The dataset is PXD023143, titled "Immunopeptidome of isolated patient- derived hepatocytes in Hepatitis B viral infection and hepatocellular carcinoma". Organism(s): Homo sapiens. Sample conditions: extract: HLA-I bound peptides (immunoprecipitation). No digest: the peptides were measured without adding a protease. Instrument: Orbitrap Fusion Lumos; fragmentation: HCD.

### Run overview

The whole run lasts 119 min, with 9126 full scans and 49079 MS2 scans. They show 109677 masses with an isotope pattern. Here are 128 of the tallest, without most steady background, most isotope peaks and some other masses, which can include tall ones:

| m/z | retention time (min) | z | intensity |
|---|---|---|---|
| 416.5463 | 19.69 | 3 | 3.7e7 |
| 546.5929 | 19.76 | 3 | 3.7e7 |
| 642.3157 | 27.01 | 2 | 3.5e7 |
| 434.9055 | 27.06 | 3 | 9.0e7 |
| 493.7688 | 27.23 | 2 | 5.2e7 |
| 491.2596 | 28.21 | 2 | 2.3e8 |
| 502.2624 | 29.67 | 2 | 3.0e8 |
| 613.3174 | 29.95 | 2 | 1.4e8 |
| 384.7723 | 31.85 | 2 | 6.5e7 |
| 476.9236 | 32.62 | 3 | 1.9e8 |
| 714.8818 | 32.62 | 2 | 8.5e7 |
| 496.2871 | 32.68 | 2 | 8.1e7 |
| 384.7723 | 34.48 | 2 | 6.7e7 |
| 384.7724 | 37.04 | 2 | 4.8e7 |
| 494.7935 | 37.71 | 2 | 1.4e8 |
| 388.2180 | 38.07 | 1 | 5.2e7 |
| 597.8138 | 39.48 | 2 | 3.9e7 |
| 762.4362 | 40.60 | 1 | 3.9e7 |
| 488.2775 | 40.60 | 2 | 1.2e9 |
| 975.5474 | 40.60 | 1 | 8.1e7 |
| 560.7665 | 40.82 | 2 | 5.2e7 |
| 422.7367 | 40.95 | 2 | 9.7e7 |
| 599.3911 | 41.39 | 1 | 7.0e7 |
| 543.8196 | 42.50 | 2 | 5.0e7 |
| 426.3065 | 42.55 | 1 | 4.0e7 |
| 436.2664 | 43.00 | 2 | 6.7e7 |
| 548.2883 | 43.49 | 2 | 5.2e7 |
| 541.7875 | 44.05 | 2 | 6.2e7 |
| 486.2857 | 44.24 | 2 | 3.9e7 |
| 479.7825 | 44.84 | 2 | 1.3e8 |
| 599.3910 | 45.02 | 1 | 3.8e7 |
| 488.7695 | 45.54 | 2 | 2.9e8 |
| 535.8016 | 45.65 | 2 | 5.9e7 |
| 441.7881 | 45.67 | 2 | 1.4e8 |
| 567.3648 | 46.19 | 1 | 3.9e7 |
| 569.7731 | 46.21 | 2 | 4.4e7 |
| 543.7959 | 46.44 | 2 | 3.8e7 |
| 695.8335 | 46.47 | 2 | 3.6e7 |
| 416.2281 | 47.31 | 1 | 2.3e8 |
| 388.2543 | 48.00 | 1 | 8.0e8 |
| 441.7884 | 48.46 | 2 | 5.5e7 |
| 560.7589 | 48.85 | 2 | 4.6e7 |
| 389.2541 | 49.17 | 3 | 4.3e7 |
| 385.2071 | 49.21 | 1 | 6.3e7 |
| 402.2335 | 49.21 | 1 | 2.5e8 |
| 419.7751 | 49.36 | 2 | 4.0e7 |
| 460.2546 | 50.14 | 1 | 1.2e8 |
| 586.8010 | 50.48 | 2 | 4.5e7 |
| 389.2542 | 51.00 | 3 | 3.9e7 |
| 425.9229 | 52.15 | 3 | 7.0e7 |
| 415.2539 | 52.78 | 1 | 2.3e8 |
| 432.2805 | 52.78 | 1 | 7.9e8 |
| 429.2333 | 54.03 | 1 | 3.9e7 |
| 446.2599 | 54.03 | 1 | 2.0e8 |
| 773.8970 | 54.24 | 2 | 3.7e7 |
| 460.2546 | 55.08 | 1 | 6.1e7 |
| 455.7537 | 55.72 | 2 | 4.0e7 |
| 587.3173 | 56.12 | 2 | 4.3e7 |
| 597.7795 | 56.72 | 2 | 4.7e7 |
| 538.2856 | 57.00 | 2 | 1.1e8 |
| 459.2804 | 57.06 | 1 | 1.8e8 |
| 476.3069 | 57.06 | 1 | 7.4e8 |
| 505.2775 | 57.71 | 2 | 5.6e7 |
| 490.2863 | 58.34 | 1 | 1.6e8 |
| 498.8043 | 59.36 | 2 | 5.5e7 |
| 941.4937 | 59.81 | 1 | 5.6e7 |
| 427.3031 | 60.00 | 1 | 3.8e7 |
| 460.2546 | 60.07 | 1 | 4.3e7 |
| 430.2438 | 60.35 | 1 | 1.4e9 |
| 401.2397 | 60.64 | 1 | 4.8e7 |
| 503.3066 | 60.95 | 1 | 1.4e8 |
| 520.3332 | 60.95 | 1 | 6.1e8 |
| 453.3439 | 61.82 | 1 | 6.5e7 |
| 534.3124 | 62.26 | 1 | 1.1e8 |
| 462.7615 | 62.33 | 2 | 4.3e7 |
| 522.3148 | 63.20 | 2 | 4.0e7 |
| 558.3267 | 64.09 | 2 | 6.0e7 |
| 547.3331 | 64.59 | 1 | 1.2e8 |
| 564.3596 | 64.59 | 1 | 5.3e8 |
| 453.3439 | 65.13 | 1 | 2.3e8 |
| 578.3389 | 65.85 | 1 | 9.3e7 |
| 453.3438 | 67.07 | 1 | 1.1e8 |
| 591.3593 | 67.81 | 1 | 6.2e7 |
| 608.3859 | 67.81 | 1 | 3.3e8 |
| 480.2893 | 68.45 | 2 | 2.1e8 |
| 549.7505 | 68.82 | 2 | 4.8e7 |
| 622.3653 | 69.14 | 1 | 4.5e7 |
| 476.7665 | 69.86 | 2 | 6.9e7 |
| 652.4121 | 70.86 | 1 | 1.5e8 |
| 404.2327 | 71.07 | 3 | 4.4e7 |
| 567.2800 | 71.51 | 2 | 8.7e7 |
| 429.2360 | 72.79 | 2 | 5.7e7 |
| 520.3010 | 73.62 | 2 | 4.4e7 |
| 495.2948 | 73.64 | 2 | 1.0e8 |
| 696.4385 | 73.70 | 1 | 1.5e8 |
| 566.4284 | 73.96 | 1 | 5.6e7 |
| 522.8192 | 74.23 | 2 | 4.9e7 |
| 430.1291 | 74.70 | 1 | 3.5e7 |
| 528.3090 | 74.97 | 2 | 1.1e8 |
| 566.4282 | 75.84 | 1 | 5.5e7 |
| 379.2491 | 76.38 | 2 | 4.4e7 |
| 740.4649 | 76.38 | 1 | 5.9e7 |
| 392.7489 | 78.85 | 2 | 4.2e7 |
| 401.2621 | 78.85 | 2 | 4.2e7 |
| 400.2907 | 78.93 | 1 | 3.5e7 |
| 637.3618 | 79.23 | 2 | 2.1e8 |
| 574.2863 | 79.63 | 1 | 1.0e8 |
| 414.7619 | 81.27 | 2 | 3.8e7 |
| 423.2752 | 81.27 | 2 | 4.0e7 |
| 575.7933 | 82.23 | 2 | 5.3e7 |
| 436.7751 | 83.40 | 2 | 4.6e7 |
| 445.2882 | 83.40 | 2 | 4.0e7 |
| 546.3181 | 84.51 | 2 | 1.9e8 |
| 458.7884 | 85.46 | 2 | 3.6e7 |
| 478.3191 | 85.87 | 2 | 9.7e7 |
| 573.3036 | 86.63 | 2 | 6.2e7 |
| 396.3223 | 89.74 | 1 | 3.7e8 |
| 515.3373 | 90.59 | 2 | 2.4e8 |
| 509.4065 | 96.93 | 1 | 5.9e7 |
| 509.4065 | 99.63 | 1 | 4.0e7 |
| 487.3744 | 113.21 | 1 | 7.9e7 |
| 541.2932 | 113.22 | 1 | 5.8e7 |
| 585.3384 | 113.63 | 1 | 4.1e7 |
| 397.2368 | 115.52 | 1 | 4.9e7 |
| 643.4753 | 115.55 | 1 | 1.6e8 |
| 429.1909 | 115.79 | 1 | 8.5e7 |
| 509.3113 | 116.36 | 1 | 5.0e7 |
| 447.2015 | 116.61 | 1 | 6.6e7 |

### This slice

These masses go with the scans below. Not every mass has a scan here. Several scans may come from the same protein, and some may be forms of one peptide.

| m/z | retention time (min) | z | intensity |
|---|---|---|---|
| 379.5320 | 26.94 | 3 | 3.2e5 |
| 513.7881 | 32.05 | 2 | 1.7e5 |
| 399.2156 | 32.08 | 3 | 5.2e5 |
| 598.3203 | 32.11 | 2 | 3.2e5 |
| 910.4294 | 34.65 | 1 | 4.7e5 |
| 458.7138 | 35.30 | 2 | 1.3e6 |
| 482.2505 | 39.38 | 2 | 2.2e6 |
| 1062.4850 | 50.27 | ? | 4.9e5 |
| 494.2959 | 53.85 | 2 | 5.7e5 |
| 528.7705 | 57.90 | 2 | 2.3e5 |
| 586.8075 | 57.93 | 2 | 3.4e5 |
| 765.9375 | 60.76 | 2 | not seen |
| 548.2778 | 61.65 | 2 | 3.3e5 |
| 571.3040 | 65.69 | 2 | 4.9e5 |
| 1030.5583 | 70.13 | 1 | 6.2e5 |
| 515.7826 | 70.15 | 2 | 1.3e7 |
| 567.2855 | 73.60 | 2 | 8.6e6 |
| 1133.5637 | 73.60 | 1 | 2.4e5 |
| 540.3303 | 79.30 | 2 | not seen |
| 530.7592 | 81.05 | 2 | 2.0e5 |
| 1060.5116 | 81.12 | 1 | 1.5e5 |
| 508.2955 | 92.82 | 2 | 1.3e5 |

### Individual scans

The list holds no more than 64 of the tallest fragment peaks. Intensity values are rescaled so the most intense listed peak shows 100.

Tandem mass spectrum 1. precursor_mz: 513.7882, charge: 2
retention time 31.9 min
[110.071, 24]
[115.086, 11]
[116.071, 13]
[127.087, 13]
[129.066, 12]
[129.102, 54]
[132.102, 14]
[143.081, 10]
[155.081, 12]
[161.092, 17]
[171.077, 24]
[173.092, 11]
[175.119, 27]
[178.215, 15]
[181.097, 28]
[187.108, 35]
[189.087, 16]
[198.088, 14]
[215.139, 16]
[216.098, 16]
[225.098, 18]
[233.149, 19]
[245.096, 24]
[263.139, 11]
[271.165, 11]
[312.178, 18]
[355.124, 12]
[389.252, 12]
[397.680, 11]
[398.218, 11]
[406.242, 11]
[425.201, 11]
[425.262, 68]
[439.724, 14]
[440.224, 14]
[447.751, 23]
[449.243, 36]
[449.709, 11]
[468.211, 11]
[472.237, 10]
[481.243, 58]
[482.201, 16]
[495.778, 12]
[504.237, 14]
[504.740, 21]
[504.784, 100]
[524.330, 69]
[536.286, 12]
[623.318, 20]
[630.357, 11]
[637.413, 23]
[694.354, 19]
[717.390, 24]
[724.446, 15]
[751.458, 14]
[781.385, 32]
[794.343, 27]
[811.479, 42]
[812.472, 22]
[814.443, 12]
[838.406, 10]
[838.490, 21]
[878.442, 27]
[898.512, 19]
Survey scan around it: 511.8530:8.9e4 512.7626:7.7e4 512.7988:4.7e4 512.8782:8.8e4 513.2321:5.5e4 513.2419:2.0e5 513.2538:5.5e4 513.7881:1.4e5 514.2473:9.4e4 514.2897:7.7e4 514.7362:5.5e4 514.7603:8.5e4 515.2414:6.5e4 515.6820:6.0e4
Rank 1: QSSSLVIHR
How sure: firm
What each peak is: {"immonium H": 110.071, "y1+": 175.119, "b2-H2O+": 198.088, "b2+": 216.098, "y2+": 312.178, "y7++": 406.242, "y3+": 425.262, "parent-H2O++": 504.784, "y4+": 524.330, "y5+": 637.413, "y6+": 724.446, "y7+": 811.479, "y8+": 898.512}

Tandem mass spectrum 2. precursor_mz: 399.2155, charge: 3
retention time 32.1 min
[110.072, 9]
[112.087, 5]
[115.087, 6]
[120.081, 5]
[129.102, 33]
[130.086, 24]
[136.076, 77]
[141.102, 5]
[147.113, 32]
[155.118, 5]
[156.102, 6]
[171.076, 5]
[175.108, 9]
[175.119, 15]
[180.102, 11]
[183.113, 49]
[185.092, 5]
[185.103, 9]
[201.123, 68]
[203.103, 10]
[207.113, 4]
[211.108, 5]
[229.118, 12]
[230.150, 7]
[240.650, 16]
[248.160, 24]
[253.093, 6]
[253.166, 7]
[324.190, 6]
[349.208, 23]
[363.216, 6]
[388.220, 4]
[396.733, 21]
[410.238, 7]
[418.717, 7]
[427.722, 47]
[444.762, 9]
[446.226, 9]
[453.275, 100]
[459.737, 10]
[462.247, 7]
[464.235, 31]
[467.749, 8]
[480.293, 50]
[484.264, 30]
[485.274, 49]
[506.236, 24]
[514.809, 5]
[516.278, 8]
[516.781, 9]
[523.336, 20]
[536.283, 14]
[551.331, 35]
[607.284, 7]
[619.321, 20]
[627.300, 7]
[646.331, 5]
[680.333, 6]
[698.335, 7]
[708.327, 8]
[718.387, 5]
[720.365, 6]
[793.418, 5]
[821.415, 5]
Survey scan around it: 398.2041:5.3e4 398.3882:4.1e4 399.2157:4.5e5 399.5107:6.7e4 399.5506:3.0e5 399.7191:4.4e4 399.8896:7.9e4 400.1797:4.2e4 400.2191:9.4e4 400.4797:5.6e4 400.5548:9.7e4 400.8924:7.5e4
Rank 1: EVIRAYDTTK
How sure: firm
What each peak is: {"immonium R-NH3": 112.087, "y1-H2O+": 129.102, "y1-NH3+": 130.086, "immonium Y": 136.076, "y1+": 147.113, "y3++": 175.108, "internal TT-H2O": 185.092, "a2+": 201.123, "internal TT": 203.103, "b2-H2O+": 211.108, "b2+": 229.118, "y2-H2O+": 230.150, "b4-H2O++": 240.650, "y2+": 248.160, "b3-H2O+": 324.190, "y3+": 349.208, "y7-H2O++": 418.717, "y7++": 427.722, "y4-H2O+": 446.226, "y4+": 464.235, "b4-H2O+": 480.293, "y8++": 484.264, "internal RAYD": 506.236, "b5-H2O+": 551.331, "y5+": 627.300, "y6+": 698.335}

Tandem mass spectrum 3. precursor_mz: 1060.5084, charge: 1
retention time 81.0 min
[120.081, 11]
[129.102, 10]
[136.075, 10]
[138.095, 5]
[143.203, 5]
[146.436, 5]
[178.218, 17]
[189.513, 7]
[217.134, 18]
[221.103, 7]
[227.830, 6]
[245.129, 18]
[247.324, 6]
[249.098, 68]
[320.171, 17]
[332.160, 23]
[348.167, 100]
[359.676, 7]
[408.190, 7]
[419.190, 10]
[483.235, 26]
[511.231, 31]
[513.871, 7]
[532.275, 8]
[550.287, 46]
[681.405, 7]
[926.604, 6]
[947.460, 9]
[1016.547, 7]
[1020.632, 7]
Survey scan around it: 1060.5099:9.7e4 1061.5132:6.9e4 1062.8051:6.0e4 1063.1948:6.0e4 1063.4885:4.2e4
Rank 1: (-17.03)-QHVYPFSSL
How sure: good
What each peak is: {"immonium F": 120.081, "immonium Y": 136.075, "internal PF-CO": 217.134, "a2+": 221.103, "internal PF": 245.129, "b2+": 249.098, "a3+": 320.171, "internal PFS": 332.160, "b3+": 348.167, "internal YPF": 408.190, "internal PFSS": 419.190, "a4+": 483.235, "b4+": 511.231, "y5-H2O+": 532.275, "y5+": 550.287}

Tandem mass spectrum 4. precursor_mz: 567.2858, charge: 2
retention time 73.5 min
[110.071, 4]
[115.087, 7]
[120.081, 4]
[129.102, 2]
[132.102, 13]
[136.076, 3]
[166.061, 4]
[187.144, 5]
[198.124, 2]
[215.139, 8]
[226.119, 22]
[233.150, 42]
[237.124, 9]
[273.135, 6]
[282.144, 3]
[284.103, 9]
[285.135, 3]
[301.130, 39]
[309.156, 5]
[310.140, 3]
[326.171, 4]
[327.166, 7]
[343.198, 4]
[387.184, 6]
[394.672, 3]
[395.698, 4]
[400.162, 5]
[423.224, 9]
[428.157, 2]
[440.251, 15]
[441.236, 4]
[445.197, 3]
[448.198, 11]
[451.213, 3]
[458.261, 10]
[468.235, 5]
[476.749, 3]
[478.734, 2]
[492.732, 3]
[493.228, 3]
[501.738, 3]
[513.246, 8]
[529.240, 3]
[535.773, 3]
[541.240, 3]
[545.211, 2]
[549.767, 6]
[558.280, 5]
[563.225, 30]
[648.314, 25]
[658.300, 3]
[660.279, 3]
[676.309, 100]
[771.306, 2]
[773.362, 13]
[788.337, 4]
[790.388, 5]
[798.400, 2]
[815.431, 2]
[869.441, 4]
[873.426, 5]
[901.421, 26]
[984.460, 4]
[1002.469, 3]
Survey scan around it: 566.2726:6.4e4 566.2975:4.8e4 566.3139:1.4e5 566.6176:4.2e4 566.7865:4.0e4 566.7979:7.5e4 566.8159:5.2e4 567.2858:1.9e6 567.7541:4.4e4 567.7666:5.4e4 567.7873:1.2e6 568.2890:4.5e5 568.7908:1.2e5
Rank 1: YHFDLPQTL
How sure: firm
What each peak is: {"immonium H": 110.071, "immonium F": 120.081, "y1+": 132.102, "immonium Y": 136.076, "internal PQ-CO": 198.124, "y2-H2O+": 215.139, "internal PQ": 226.119, "y2+": 233.150, "a2+": 273.135, "internal HF": 285.135, "b2+": 301.130, "internal PQT-H2O": 309.156, "internal DLP": 326.171, "internal PQT": 327.166, "y3-H2O+": 343.198, "b6++": 387.184, "internal HFD": 400.162, "y4-H2O+": 440.251, "y4-NH3+": 441.236, "b3+": 448.198, "b7++": 451.213, "y4+": 458.261, "y8-H2O++": 476.749, "b8-H2O++": 492.732, "b8-NH3++": 493.228, "b8++": 501.738, "internal HFDL": 513.246, "b4-H2O+": 545.211, "parent-H2O++": 558.280, "b4+": 563.225, "a5+": 648.314, "b5-H2O+": 658.300, "b5+": 676.309, "b6+": 773.362, "y7-H2O+": 815.431, "a7+": 873.426, "b7+": 901.421, "b8-H2O+": 984.460, "b8+": 1002.469}

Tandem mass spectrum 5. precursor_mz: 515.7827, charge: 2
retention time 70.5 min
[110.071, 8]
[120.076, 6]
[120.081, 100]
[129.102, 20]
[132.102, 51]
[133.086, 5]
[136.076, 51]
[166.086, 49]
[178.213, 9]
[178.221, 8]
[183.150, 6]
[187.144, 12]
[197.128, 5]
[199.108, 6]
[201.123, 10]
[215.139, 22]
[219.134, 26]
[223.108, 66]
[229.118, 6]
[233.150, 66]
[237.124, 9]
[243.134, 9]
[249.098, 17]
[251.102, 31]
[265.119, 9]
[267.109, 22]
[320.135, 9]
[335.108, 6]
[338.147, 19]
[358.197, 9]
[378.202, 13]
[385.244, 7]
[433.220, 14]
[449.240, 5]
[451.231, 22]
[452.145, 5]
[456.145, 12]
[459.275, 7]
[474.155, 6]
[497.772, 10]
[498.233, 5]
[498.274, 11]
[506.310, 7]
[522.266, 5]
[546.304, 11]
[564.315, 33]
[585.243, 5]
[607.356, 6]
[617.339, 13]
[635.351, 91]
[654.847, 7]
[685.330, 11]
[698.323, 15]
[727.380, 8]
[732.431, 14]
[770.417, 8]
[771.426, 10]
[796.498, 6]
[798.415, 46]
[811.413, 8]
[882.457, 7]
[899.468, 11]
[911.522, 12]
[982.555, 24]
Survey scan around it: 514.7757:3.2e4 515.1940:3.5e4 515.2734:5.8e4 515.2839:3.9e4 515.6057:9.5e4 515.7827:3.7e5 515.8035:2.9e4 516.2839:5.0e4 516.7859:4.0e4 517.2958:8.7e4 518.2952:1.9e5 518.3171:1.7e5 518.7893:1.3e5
Rank 1: EHALLAYTL
How sure: firm
What each peak is: {"immonium H": 110.071, "y1+": 132.102, "immonium Y": 136.076, "y2-H2O+": 215.139, "y2+": 233.150, "internal YT-CO": 237.124, "b2-H2O+": 249.098, "internal YT": 265.119, "b2+": 267.109, "b3-H2O+": 320.135, "b3+": 338.147, "y3-H2O+": 378.202, "b4-H2O+": 433.220, "y4-H2O+": 449.240, "b4+": 451.231, "b5-H2O+": 546.304, "b5+": 564.315, "a6+": 607.356, "b6-H2O+": 617.339, "b6+": 635.351, "a7+": 770.417, "b7+": 798.415, "b8+": 899.468}

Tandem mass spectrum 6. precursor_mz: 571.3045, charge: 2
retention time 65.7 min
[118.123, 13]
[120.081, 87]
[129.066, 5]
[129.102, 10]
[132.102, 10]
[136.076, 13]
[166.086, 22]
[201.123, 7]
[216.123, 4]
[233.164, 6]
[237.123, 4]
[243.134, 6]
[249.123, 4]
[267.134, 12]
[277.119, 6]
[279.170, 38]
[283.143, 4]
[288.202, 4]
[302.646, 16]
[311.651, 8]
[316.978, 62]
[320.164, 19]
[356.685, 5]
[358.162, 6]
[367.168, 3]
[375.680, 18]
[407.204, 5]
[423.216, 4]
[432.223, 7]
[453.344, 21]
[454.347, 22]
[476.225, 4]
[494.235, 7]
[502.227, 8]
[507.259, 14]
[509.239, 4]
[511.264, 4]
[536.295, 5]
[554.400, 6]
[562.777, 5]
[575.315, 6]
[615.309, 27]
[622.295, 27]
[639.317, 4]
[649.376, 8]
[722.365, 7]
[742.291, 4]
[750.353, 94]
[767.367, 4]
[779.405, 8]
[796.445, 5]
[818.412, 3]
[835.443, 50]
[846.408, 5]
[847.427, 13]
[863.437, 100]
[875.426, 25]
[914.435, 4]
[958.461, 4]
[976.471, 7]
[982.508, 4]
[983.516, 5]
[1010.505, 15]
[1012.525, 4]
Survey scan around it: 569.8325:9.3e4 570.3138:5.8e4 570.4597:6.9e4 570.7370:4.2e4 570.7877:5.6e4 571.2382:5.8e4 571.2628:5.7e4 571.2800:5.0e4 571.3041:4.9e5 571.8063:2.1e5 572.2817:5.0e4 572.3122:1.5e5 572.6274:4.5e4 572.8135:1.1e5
Rank 1: RSYSQQLFL
How sure: firm
What each peak is: {"immonium F": 120.081, "y1+": 132.102, "immonium Y": 136.076, "y2+": 279.170, "b5-H2O++": 302.646, "b5++": 311.651, "b6-NH3++": 367.168, "b6++": 375.680, "b3+": 407.204, "b7-H2O++": 423.216, "b7++": 432.223, "b4-H2O+": 476.225, "b4+": 494.235, "b5+": 622.295, "b6+": 750.353, "a7+": 835.443, "b7-NH3+": 846.408, "b7+": 863.437, "a8+": 982.508, "a8+ iso1": 983.516, "b8+": 1010.505}

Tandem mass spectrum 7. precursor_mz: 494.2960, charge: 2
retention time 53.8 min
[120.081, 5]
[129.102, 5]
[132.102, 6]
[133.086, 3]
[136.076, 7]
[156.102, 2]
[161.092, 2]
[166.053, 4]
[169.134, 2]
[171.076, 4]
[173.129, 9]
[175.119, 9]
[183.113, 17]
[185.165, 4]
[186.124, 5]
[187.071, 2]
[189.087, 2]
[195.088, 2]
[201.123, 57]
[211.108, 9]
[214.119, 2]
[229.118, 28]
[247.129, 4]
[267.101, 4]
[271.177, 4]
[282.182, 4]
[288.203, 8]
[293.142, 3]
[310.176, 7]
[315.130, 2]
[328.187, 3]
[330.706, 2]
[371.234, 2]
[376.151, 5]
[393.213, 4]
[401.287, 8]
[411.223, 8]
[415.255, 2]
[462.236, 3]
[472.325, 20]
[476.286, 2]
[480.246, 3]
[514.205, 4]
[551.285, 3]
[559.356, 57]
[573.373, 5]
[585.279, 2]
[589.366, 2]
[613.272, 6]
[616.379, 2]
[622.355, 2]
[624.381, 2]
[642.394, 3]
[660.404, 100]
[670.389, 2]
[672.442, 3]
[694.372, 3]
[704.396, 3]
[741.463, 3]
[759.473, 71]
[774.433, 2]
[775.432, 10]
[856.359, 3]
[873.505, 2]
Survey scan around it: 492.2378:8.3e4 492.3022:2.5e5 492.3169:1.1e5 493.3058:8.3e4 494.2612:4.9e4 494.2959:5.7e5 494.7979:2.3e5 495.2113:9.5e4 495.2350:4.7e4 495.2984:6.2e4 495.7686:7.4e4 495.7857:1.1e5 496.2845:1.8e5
Rank 1: EVVTSAILR
How sure: firm
What each peak is: {"internal TS-CO": 161.092, "internal TS-H2O": 171.076, "y1+": 175.119, "internal TS": 189.087, "a2+": 201.123, "b2-H2O+": 211.108, "b2+": 229.118, "y2-NH3+": 271.177, "y2+": 288.203, "b3-H2O+": 310.176, "b3+": 328.187, "y6++": 330.706, "y7-H2O++": 371.234, "y3+": 401.287, "b4-H2O+": 411.223, "y4+": 472.325, "y5+": 559.356, "y6-H2O+": 642.394, "y6+": 660.404, "y7-H2O+": 741.463, "y7+": 759.473}
Likely interfering peptide: NVADLTSLR (2+, m/z 494.77): b2+ 214.119, y4+ 476.286, y5+ 589.366, y6+ 704.396, y7+ 775.432

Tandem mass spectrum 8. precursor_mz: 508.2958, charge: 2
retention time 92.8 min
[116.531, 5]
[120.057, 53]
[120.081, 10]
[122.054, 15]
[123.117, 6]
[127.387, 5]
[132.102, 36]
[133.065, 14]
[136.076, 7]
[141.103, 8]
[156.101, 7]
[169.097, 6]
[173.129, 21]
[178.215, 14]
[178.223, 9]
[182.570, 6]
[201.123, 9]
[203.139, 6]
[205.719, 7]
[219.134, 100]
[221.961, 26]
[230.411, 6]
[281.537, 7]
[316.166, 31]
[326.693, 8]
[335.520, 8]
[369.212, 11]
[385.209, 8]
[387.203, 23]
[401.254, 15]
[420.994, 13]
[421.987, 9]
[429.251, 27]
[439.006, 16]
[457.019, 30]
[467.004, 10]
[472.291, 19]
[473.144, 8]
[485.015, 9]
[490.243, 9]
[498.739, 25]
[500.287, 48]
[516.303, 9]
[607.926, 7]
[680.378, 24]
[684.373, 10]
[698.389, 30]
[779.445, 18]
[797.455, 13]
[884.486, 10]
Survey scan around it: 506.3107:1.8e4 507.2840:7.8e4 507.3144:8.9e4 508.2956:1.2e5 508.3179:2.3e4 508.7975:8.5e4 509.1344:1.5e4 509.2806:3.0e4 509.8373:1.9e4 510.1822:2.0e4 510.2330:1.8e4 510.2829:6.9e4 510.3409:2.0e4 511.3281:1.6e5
Rank 1: APFALPTVSL
How sure: firm
What each peak is: {"immonium F": 120.081, "y1+": 132.102, "a2+": 141.103, "b2+": 169.097, "y2-H2O+": 201.123, "y2+": 219.134, "b3+": 316.166, "internal PTVS": 385.209, "b4+": 387.203, "internal PFAL": 429.251, "a5+": 472.291, "b5+": 500.287, "y5+": 516.303, "b7-H2O+": 680.378, "b7+": 698.389, "b8-H2O+": 779.445, "b8+": 797.455, "b9+": 884.486}

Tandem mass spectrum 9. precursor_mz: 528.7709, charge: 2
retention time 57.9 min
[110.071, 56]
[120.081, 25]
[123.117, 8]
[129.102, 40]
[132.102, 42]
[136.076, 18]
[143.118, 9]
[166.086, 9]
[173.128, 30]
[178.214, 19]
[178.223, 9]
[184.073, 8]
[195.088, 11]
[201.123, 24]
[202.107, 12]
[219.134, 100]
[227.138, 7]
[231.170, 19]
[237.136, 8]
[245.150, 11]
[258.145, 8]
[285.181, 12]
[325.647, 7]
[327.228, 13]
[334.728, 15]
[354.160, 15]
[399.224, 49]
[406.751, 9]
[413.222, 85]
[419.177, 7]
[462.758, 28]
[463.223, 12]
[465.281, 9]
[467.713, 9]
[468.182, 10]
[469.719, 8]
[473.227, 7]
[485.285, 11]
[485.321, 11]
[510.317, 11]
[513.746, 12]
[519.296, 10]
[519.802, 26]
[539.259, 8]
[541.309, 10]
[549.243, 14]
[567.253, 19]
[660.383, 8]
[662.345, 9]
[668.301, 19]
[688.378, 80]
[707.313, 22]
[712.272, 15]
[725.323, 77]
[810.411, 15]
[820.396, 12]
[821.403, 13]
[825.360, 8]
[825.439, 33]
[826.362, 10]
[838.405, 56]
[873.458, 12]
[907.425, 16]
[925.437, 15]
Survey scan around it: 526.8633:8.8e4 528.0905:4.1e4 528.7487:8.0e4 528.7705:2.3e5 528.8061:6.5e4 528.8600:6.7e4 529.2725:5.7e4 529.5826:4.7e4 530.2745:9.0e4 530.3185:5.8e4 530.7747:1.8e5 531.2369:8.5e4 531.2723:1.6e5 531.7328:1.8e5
Rank 1: GHADSVTGLSL
How sure: firm
What each peak is: {"immonium H": 110.071, "y1+": 132.102, "b2+": 195.088, "y2-H2O+": 201.123, "y2+": 219.134, "internal VTG": 258.145, "b7-H2O++": 325.647, "b8-H2O++": 354.160, "b10++": 463.223, "b5+": 468.182, "a6+": 539.259, "b6-H2O+": 549.243, "b6+": 567.253, "b7+": 668.301, "b8-H2O+": 707.313, "b8+": 725.323, "a9+": 810.411, "b9-H2O+": 820.396, "b9+": 838.405, "b10-H2O+": 907.425, "b10+": 925.437}

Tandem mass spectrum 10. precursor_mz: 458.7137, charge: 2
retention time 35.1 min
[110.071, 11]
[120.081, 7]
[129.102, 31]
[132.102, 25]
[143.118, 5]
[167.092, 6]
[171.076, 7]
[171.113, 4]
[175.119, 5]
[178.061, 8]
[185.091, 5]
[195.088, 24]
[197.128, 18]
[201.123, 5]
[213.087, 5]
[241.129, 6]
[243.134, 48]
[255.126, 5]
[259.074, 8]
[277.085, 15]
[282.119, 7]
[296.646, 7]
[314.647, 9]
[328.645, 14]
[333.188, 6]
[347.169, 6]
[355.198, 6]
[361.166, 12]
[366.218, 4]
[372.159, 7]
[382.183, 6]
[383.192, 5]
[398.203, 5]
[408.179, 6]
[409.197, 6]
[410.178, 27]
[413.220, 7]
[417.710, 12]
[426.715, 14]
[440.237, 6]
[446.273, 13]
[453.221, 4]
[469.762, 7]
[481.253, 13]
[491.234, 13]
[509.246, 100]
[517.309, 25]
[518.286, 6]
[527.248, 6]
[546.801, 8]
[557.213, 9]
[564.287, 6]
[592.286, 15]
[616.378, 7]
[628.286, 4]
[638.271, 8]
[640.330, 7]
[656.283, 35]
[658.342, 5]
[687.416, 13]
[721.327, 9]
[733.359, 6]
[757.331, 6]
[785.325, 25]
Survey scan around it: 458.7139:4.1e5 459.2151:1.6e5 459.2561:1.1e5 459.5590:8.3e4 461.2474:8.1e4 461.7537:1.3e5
Rank 1: GHSGAVM(+15.99)EL
How sure: firm
What each peak is: {"immonium H": 110.071, "y1+": 132.102, "internal AV-CO": 143.118, "a2+": 167.092, "internal AV": 171.113, "b2+": 195.088, "y2-H2O+": 243.134, "b6++": 255.126, "internal M(+15.99)E-H2O": 259.074, "internal M(+15.99)E": 277.085, "b3+": 282.119, "b7++": 328.645, "a5+": 382.183, "y3+": 408.179, "b5+": 410.178, "parent-CH4SO++": 426.715, "a6+": 481.253, "b6-H2O+": 491.234, "b6+": 509.246, "b7-CH4SO+": 592.286, "a7+": 628.286, "b7-H2O+": 638.271, "b7+": 656.283, "y7-CH4SO+": 658.342, "b8-CH4SO+": 721.327, "a8+": 757.331, "b8+": 785.325}

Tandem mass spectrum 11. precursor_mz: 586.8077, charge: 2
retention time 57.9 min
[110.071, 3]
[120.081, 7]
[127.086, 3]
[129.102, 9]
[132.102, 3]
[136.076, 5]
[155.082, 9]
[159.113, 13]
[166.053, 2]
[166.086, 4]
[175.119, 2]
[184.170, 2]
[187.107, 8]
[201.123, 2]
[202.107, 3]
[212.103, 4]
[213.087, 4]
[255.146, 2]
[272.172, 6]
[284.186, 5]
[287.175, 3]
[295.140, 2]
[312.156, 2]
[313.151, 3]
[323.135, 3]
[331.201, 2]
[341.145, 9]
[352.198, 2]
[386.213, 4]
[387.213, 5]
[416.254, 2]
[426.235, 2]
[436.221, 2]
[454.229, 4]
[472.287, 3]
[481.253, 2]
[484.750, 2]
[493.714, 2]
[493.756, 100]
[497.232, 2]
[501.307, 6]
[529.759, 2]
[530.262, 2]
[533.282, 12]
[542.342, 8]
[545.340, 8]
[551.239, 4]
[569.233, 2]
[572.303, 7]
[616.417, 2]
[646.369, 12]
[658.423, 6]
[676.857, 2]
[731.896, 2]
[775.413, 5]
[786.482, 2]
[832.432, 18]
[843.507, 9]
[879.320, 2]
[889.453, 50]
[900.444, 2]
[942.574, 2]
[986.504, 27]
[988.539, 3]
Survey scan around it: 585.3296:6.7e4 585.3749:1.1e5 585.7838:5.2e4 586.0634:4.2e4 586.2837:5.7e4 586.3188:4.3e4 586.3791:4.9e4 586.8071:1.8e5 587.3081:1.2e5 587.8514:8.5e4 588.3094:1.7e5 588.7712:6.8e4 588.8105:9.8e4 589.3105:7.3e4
Rank 1: SVPGGELFNPR
How sure: firm
What each peak is: {"immonium F": 120.081, "internal PG-CO": 127.086, "internal PG": 155.082, "a2+": 159.113, "y1+": 175.119, "b2+": 187.107, "internal NP": 212.103, "y2-NH3+": 255.146, "y2+": 272.172, "internal PGGE": 341.145, "y3+": 386.213, "y8-H2O++": 436.221, "internal PGGEL": 454.229, "y9-H2O++": 484.750, "y9++": 493.756, "y4+": 533.282, "y5+": 646.369, "y6+": 775.413, "y7+": 832.432, "y8+": 889.453, "y9+": 986.504}

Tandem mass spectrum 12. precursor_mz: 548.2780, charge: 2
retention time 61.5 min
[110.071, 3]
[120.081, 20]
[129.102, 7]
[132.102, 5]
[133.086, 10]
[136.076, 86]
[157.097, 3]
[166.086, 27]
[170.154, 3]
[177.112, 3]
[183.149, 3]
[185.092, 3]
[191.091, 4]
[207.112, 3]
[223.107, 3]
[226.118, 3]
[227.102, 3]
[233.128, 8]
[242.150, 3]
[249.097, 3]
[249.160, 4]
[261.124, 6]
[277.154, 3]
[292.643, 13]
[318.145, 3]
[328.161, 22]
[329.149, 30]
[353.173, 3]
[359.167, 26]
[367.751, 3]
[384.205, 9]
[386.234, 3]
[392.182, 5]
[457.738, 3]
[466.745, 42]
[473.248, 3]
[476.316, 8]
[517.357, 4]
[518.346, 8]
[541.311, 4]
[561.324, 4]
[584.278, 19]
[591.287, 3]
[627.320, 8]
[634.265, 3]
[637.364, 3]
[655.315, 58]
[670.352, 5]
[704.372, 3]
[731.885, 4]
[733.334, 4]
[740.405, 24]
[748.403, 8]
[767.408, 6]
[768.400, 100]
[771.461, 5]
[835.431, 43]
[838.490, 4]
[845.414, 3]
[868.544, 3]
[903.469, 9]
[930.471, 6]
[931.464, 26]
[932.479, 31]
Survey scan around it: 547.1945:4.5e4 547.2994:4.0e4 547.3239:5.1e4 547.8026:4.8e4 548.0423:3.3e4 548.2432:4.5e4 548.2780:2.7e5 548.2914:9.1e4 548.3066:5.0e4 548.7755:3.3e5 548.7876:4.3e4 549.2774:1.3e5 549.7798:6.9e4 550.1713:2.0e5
Rank 1: YPSSRLPEF
How sure: firm
What each peak is: {"immonium F": 120.081, "immonium Y": 136.076, "y1+": 166.086, "a2+": 233.128, "b2+": 261.124, "y3+": 392.182, "y8-H2O++": 457.738, "y8++": 466.745, "internal PSSRL": 541.311, "b5+": 591.287, "b6+": 704.372, "y6+": 748.403, "y7+": 835.431, "b8+": 930.471, "y8+": 932.479}
Likely interfering peptide: RSDPQALYF (2+, m/z 548.78): y2+ 329.149, b3+ 359.167, b5+ 584.278, b6+ 655.315, b7+ 768.400, b8+ 931.464

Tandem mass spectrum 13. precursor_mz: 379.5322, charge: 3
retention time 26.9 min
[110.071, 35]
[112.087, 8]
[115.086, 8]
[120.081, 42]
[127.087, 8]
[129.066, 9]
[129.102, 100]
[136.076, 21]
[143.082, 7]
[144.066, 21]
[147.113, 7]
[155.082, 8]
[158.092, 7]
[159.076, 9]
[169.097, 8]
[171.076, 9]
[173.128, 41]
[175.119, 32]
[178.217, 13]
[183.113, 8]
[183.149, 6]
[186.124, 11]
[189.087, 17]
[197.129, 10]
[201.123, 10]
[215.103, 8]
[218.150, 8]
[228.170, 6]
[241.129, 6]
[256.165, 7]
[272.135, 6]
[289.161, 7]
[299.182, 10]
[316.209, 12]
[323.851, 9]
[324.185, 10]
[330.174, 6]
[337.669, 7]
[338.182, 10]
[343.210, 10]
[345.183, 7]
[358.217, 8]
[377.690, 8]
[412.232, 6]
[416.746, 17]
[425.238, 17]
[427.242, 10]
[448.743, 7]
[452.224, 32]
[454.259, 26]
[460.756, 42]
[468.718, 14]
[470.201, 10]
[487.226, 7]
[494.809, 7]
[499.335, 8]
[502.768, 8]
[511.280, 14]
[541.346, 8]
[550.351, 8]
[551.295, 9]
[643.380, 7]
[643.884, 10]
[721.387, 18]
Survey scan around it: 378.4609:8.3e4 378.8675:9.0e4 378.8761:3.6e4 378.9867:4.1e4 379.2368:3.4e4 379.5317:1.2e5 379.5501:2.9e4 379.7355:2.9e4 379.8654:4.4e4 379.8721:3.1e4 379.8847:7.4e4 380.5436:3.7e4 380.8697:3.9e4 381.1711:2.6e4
Rank 1: DNTRVVYNR
How sure: firm
What each peak is: {"immonium R-NH3": 112.087, "immonium Y": 136.076, "y1-NH3+": 158.092, "y1+": 175.119, "y2-NH3+": 272.135, "y2+": 289.161, "y3+": 452.224, "y7++": 454.259, "b4-NH3+": 470.201, "b4+": 487.226, "y8-NH3++": 502.768, "y8++": 511.280, "y4+": 551.295}

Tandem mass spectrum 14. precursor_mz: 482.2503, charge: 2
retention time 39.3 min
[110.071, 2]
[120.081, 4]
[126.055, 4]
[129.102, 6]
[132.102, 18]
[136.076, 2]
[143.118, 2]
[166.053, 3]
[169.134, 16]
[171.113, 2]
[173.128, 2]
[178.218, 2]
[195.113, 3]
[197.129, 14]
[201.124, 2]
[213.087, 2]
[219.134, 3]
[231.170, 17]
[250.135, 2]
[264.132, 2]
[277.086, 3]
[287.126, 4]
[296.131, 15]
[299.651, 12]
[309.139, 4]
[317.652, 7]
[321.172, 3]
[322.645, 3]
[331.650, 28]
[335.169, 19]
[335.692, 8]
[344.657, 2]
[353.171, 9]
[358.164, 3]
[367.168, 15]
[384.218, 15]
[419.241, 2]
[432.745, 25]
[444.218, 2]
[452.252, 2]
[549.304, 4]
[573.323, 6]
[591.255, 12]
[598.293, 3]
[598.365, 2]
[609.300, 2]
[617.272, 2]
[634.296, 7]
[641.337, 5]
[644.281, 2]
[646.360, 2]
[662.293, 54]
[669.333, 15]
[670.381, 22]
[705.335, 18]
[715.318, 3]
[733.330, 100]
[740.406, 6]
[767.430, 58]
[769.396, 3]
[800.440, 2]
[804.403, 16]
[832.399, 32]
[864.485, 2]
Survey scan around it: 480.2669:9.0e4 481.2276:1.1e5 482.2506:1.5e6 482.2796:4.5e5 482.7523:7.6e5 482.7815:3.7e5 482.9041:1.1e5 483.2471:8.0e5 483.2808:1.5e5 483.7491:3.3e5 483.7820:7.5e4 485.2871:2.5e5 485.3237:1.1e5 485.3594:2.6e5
Rank 1: ERSAM(+15.99)AAVL
How sure: firm
What each peak is: {"y1+": 132.102, "internal AV-CO": 143.118, "internal AV": 171.113, "y2+": 231.170, "b5-H2O++": 287.126, "b5++": 296.131, "b6-H2O++": 322.645, "b6++": 331.650, "b7-H2O++": 358.164, "b7++": 367.168, "b4+": 444.218, "b5+": 591.255, "b6-CH4SO+": 598.293, "a6+": 634.296, "b6-H2O+": 644.281, "b6+": 662.293, "b7-CH4SO+": 669.333, "a7+": 705.335, "b7-H2O+": 715.318, "b7+": 733.330, "a8+": 804.403, "b8+": 832.399}
Likely interfering peptide: VPPPPEKSL (2+, m/z 482.28): b2+ 197.129, y2+ 219.134, y5+ 573.323, y6+ 670.381, y7+ 767.430, y8+ 864.485

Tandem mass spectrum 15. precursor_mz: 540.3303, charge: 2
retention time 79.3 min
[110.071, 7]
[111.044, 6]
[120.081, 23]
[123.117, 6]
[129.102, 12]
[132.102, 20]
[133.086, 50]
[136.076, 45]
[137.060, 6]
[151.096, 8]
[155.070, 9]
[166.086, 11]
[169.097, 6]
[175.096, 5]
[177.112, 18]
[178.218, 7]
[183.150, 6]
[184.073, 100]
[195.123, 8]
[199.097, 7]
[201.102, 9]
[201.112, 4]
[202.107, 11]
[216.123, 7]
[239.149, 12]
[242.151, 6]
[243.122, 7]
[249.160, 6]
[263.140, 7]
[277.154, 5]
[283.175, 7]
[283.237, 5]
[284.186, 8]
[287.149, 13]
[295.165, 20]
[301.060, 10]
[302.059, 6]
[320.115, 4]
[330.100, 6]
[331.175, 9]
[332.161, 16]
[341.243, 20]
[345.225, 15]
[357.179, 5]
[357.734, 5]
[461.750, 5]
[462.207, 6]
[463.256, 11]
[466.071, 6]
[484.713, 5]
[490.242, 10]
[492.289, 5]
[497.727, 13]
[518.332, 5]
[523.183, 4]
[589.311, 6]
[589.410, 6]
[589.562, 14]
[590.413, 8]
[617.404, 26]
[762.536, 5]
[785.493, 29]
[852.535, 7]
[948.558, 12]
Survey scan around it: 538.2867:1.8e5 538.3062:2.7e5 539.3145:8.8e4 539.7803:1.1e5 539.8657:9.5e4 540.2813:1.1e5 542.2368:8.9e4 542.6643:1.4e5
Rank 1: KYLLVPAYI
How sure: firm
What each peak is: {"y1+": 132.102, "immonium Y": 136.076, "y2-H2O+": 277.154, "y2+": 295.165, "internal PAY": 332.161, "b6++": 357.734, "y4+": 463.256, "b4+": 518.332, "a5+": 589.410, "b5+": 617.404, "b7+": 785.493, "b8+": 948.558}

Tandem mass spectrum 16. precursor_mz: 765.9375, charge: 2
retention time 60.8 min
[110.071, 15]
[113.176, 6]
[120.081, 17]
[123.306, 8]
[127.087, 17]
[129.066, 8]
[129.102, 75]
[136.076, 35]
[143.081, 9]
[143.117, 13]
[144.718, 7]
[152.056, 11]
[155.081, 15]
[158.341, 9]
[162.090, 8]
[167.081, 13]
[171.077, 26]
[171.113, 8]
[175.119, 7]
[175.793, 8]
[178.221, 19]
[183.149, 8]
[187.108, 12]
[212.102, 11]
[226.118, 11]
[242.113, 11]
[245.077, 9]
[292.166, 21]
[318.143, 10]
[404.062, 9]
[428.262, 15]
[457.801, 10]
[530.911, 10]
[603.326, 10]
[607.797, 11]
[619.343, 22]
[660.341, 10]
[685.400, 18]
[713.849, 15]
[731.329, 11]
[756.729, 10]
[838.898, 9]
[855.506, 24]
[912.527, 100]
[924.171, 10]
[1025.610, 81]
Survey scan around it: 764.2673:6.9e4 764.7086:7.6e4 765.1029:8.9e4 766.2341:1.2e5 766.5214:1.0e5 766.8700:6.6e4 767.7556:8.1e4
Rank 1: DVYKIGGIGTVPVGR
How sure: good
What each peak is: {"immonium Y": 136.076, "y1+": 175.119, "a2+": 187.108, "y4+": 428.262, "b5+": 619.343, "y7+": 685.400, "y9+": 855.506, "y10+": 912.527, "y11+": 1025.610}

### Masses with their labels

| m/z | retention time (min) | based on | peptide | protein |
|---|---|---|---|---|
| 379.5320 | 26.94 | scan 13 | DNTRVVYNR | LCAT |
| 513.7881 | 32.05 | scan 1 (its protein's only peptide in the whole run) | QSSSLVIHR | ZNF500 (rests on one peptide) |
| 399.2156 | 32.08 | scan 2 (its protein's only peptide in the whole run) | EVIRAYDTTK | ATP8A1 (or a close relative) (rests on one peptide) |
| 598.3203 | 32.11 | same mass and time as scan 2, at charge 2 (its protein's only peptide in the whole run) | EVIRAYDTTK | ATP8A1 (or a close relative) (rests on one peptide) |
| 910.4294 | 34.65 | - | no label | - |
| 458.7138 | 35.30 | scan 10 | GHSGAVM(+15.99)EL | SNRNP40 |
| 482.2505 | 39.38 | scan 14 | ERSAM(+15.99)AAVL | PML |
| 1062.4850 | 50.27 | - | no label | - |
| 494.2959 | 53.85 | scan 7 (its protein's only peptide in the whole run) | EVVTSAILR | ZNF773 (rests on one peptide) |
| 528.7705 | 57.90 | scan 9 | GHADSVTGLSL | SNRNP40 |
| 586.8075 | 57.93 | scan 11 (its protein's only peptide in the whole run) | SVPGGELFNPR | TEF (rests on one peptide) |
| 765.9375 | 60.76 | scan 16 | DVYKIGGIGTVPVGR | EEF1A1 (or a close relative) |
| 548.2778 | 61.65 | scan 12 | YPSSRLPEF | GBA3 |
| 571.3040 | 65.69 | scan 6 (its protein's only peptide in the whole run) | RSYSQQLFL | PRP4K (rests on one peptide) |
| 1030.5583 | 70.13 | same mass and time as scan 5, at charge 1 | EHALLAYTL | EEF1A1 (or a close relative) |
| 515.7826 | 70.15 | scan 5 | EHALLAYTL | EEF1A1 (or a close relative) |
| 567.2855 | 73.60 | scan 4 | YHFDLPQTL | GBA3 |
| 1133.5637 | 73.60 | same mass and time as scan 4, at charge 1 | YHFDLPQTL | GBA3 |
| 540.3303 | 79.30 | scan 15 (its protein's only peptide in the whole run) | KYLLVPAYI | ALG10 (or a close relative) (rests on one peptide) |
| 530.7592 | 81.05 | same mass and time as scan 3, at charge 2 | (-17.03)-QHVYPFSSL | PML |
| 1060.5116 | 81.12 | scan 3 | (-17.03)-QHVYPFSSL | PML |
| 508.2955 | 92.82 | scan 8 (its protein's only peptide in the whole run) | APFALPTVSL | HDAC7 (rests on one peptide) |

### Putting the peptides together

- Scans 3 and 14: 2 peptides of Protein PML (PML, P29590). These scans cover residues 740-748 and 767-775 of its 882 residues.
- Scans 4 and 12: 2 peptides of Cytosolic beta-glucosidase (GBA3, Q9H227). These scans cover residues 119-127 and 281-289 of its 469 residues.
- Scans 5 and 16: 2 peptides of Elongation factor 1-alpha 1 (EEF1A1, P68104). These scans cover residues 135-143 and 252-266 of its 462 residues. Each could also come from a close relative.
- Scans 9 and 10: 2 peptides of U5 small nuclear ribonucleoprotein 40 kDa protein (SNRNP40, Q96DI7). These scans cover residues 107-115 and 233-243 of its 357 residues.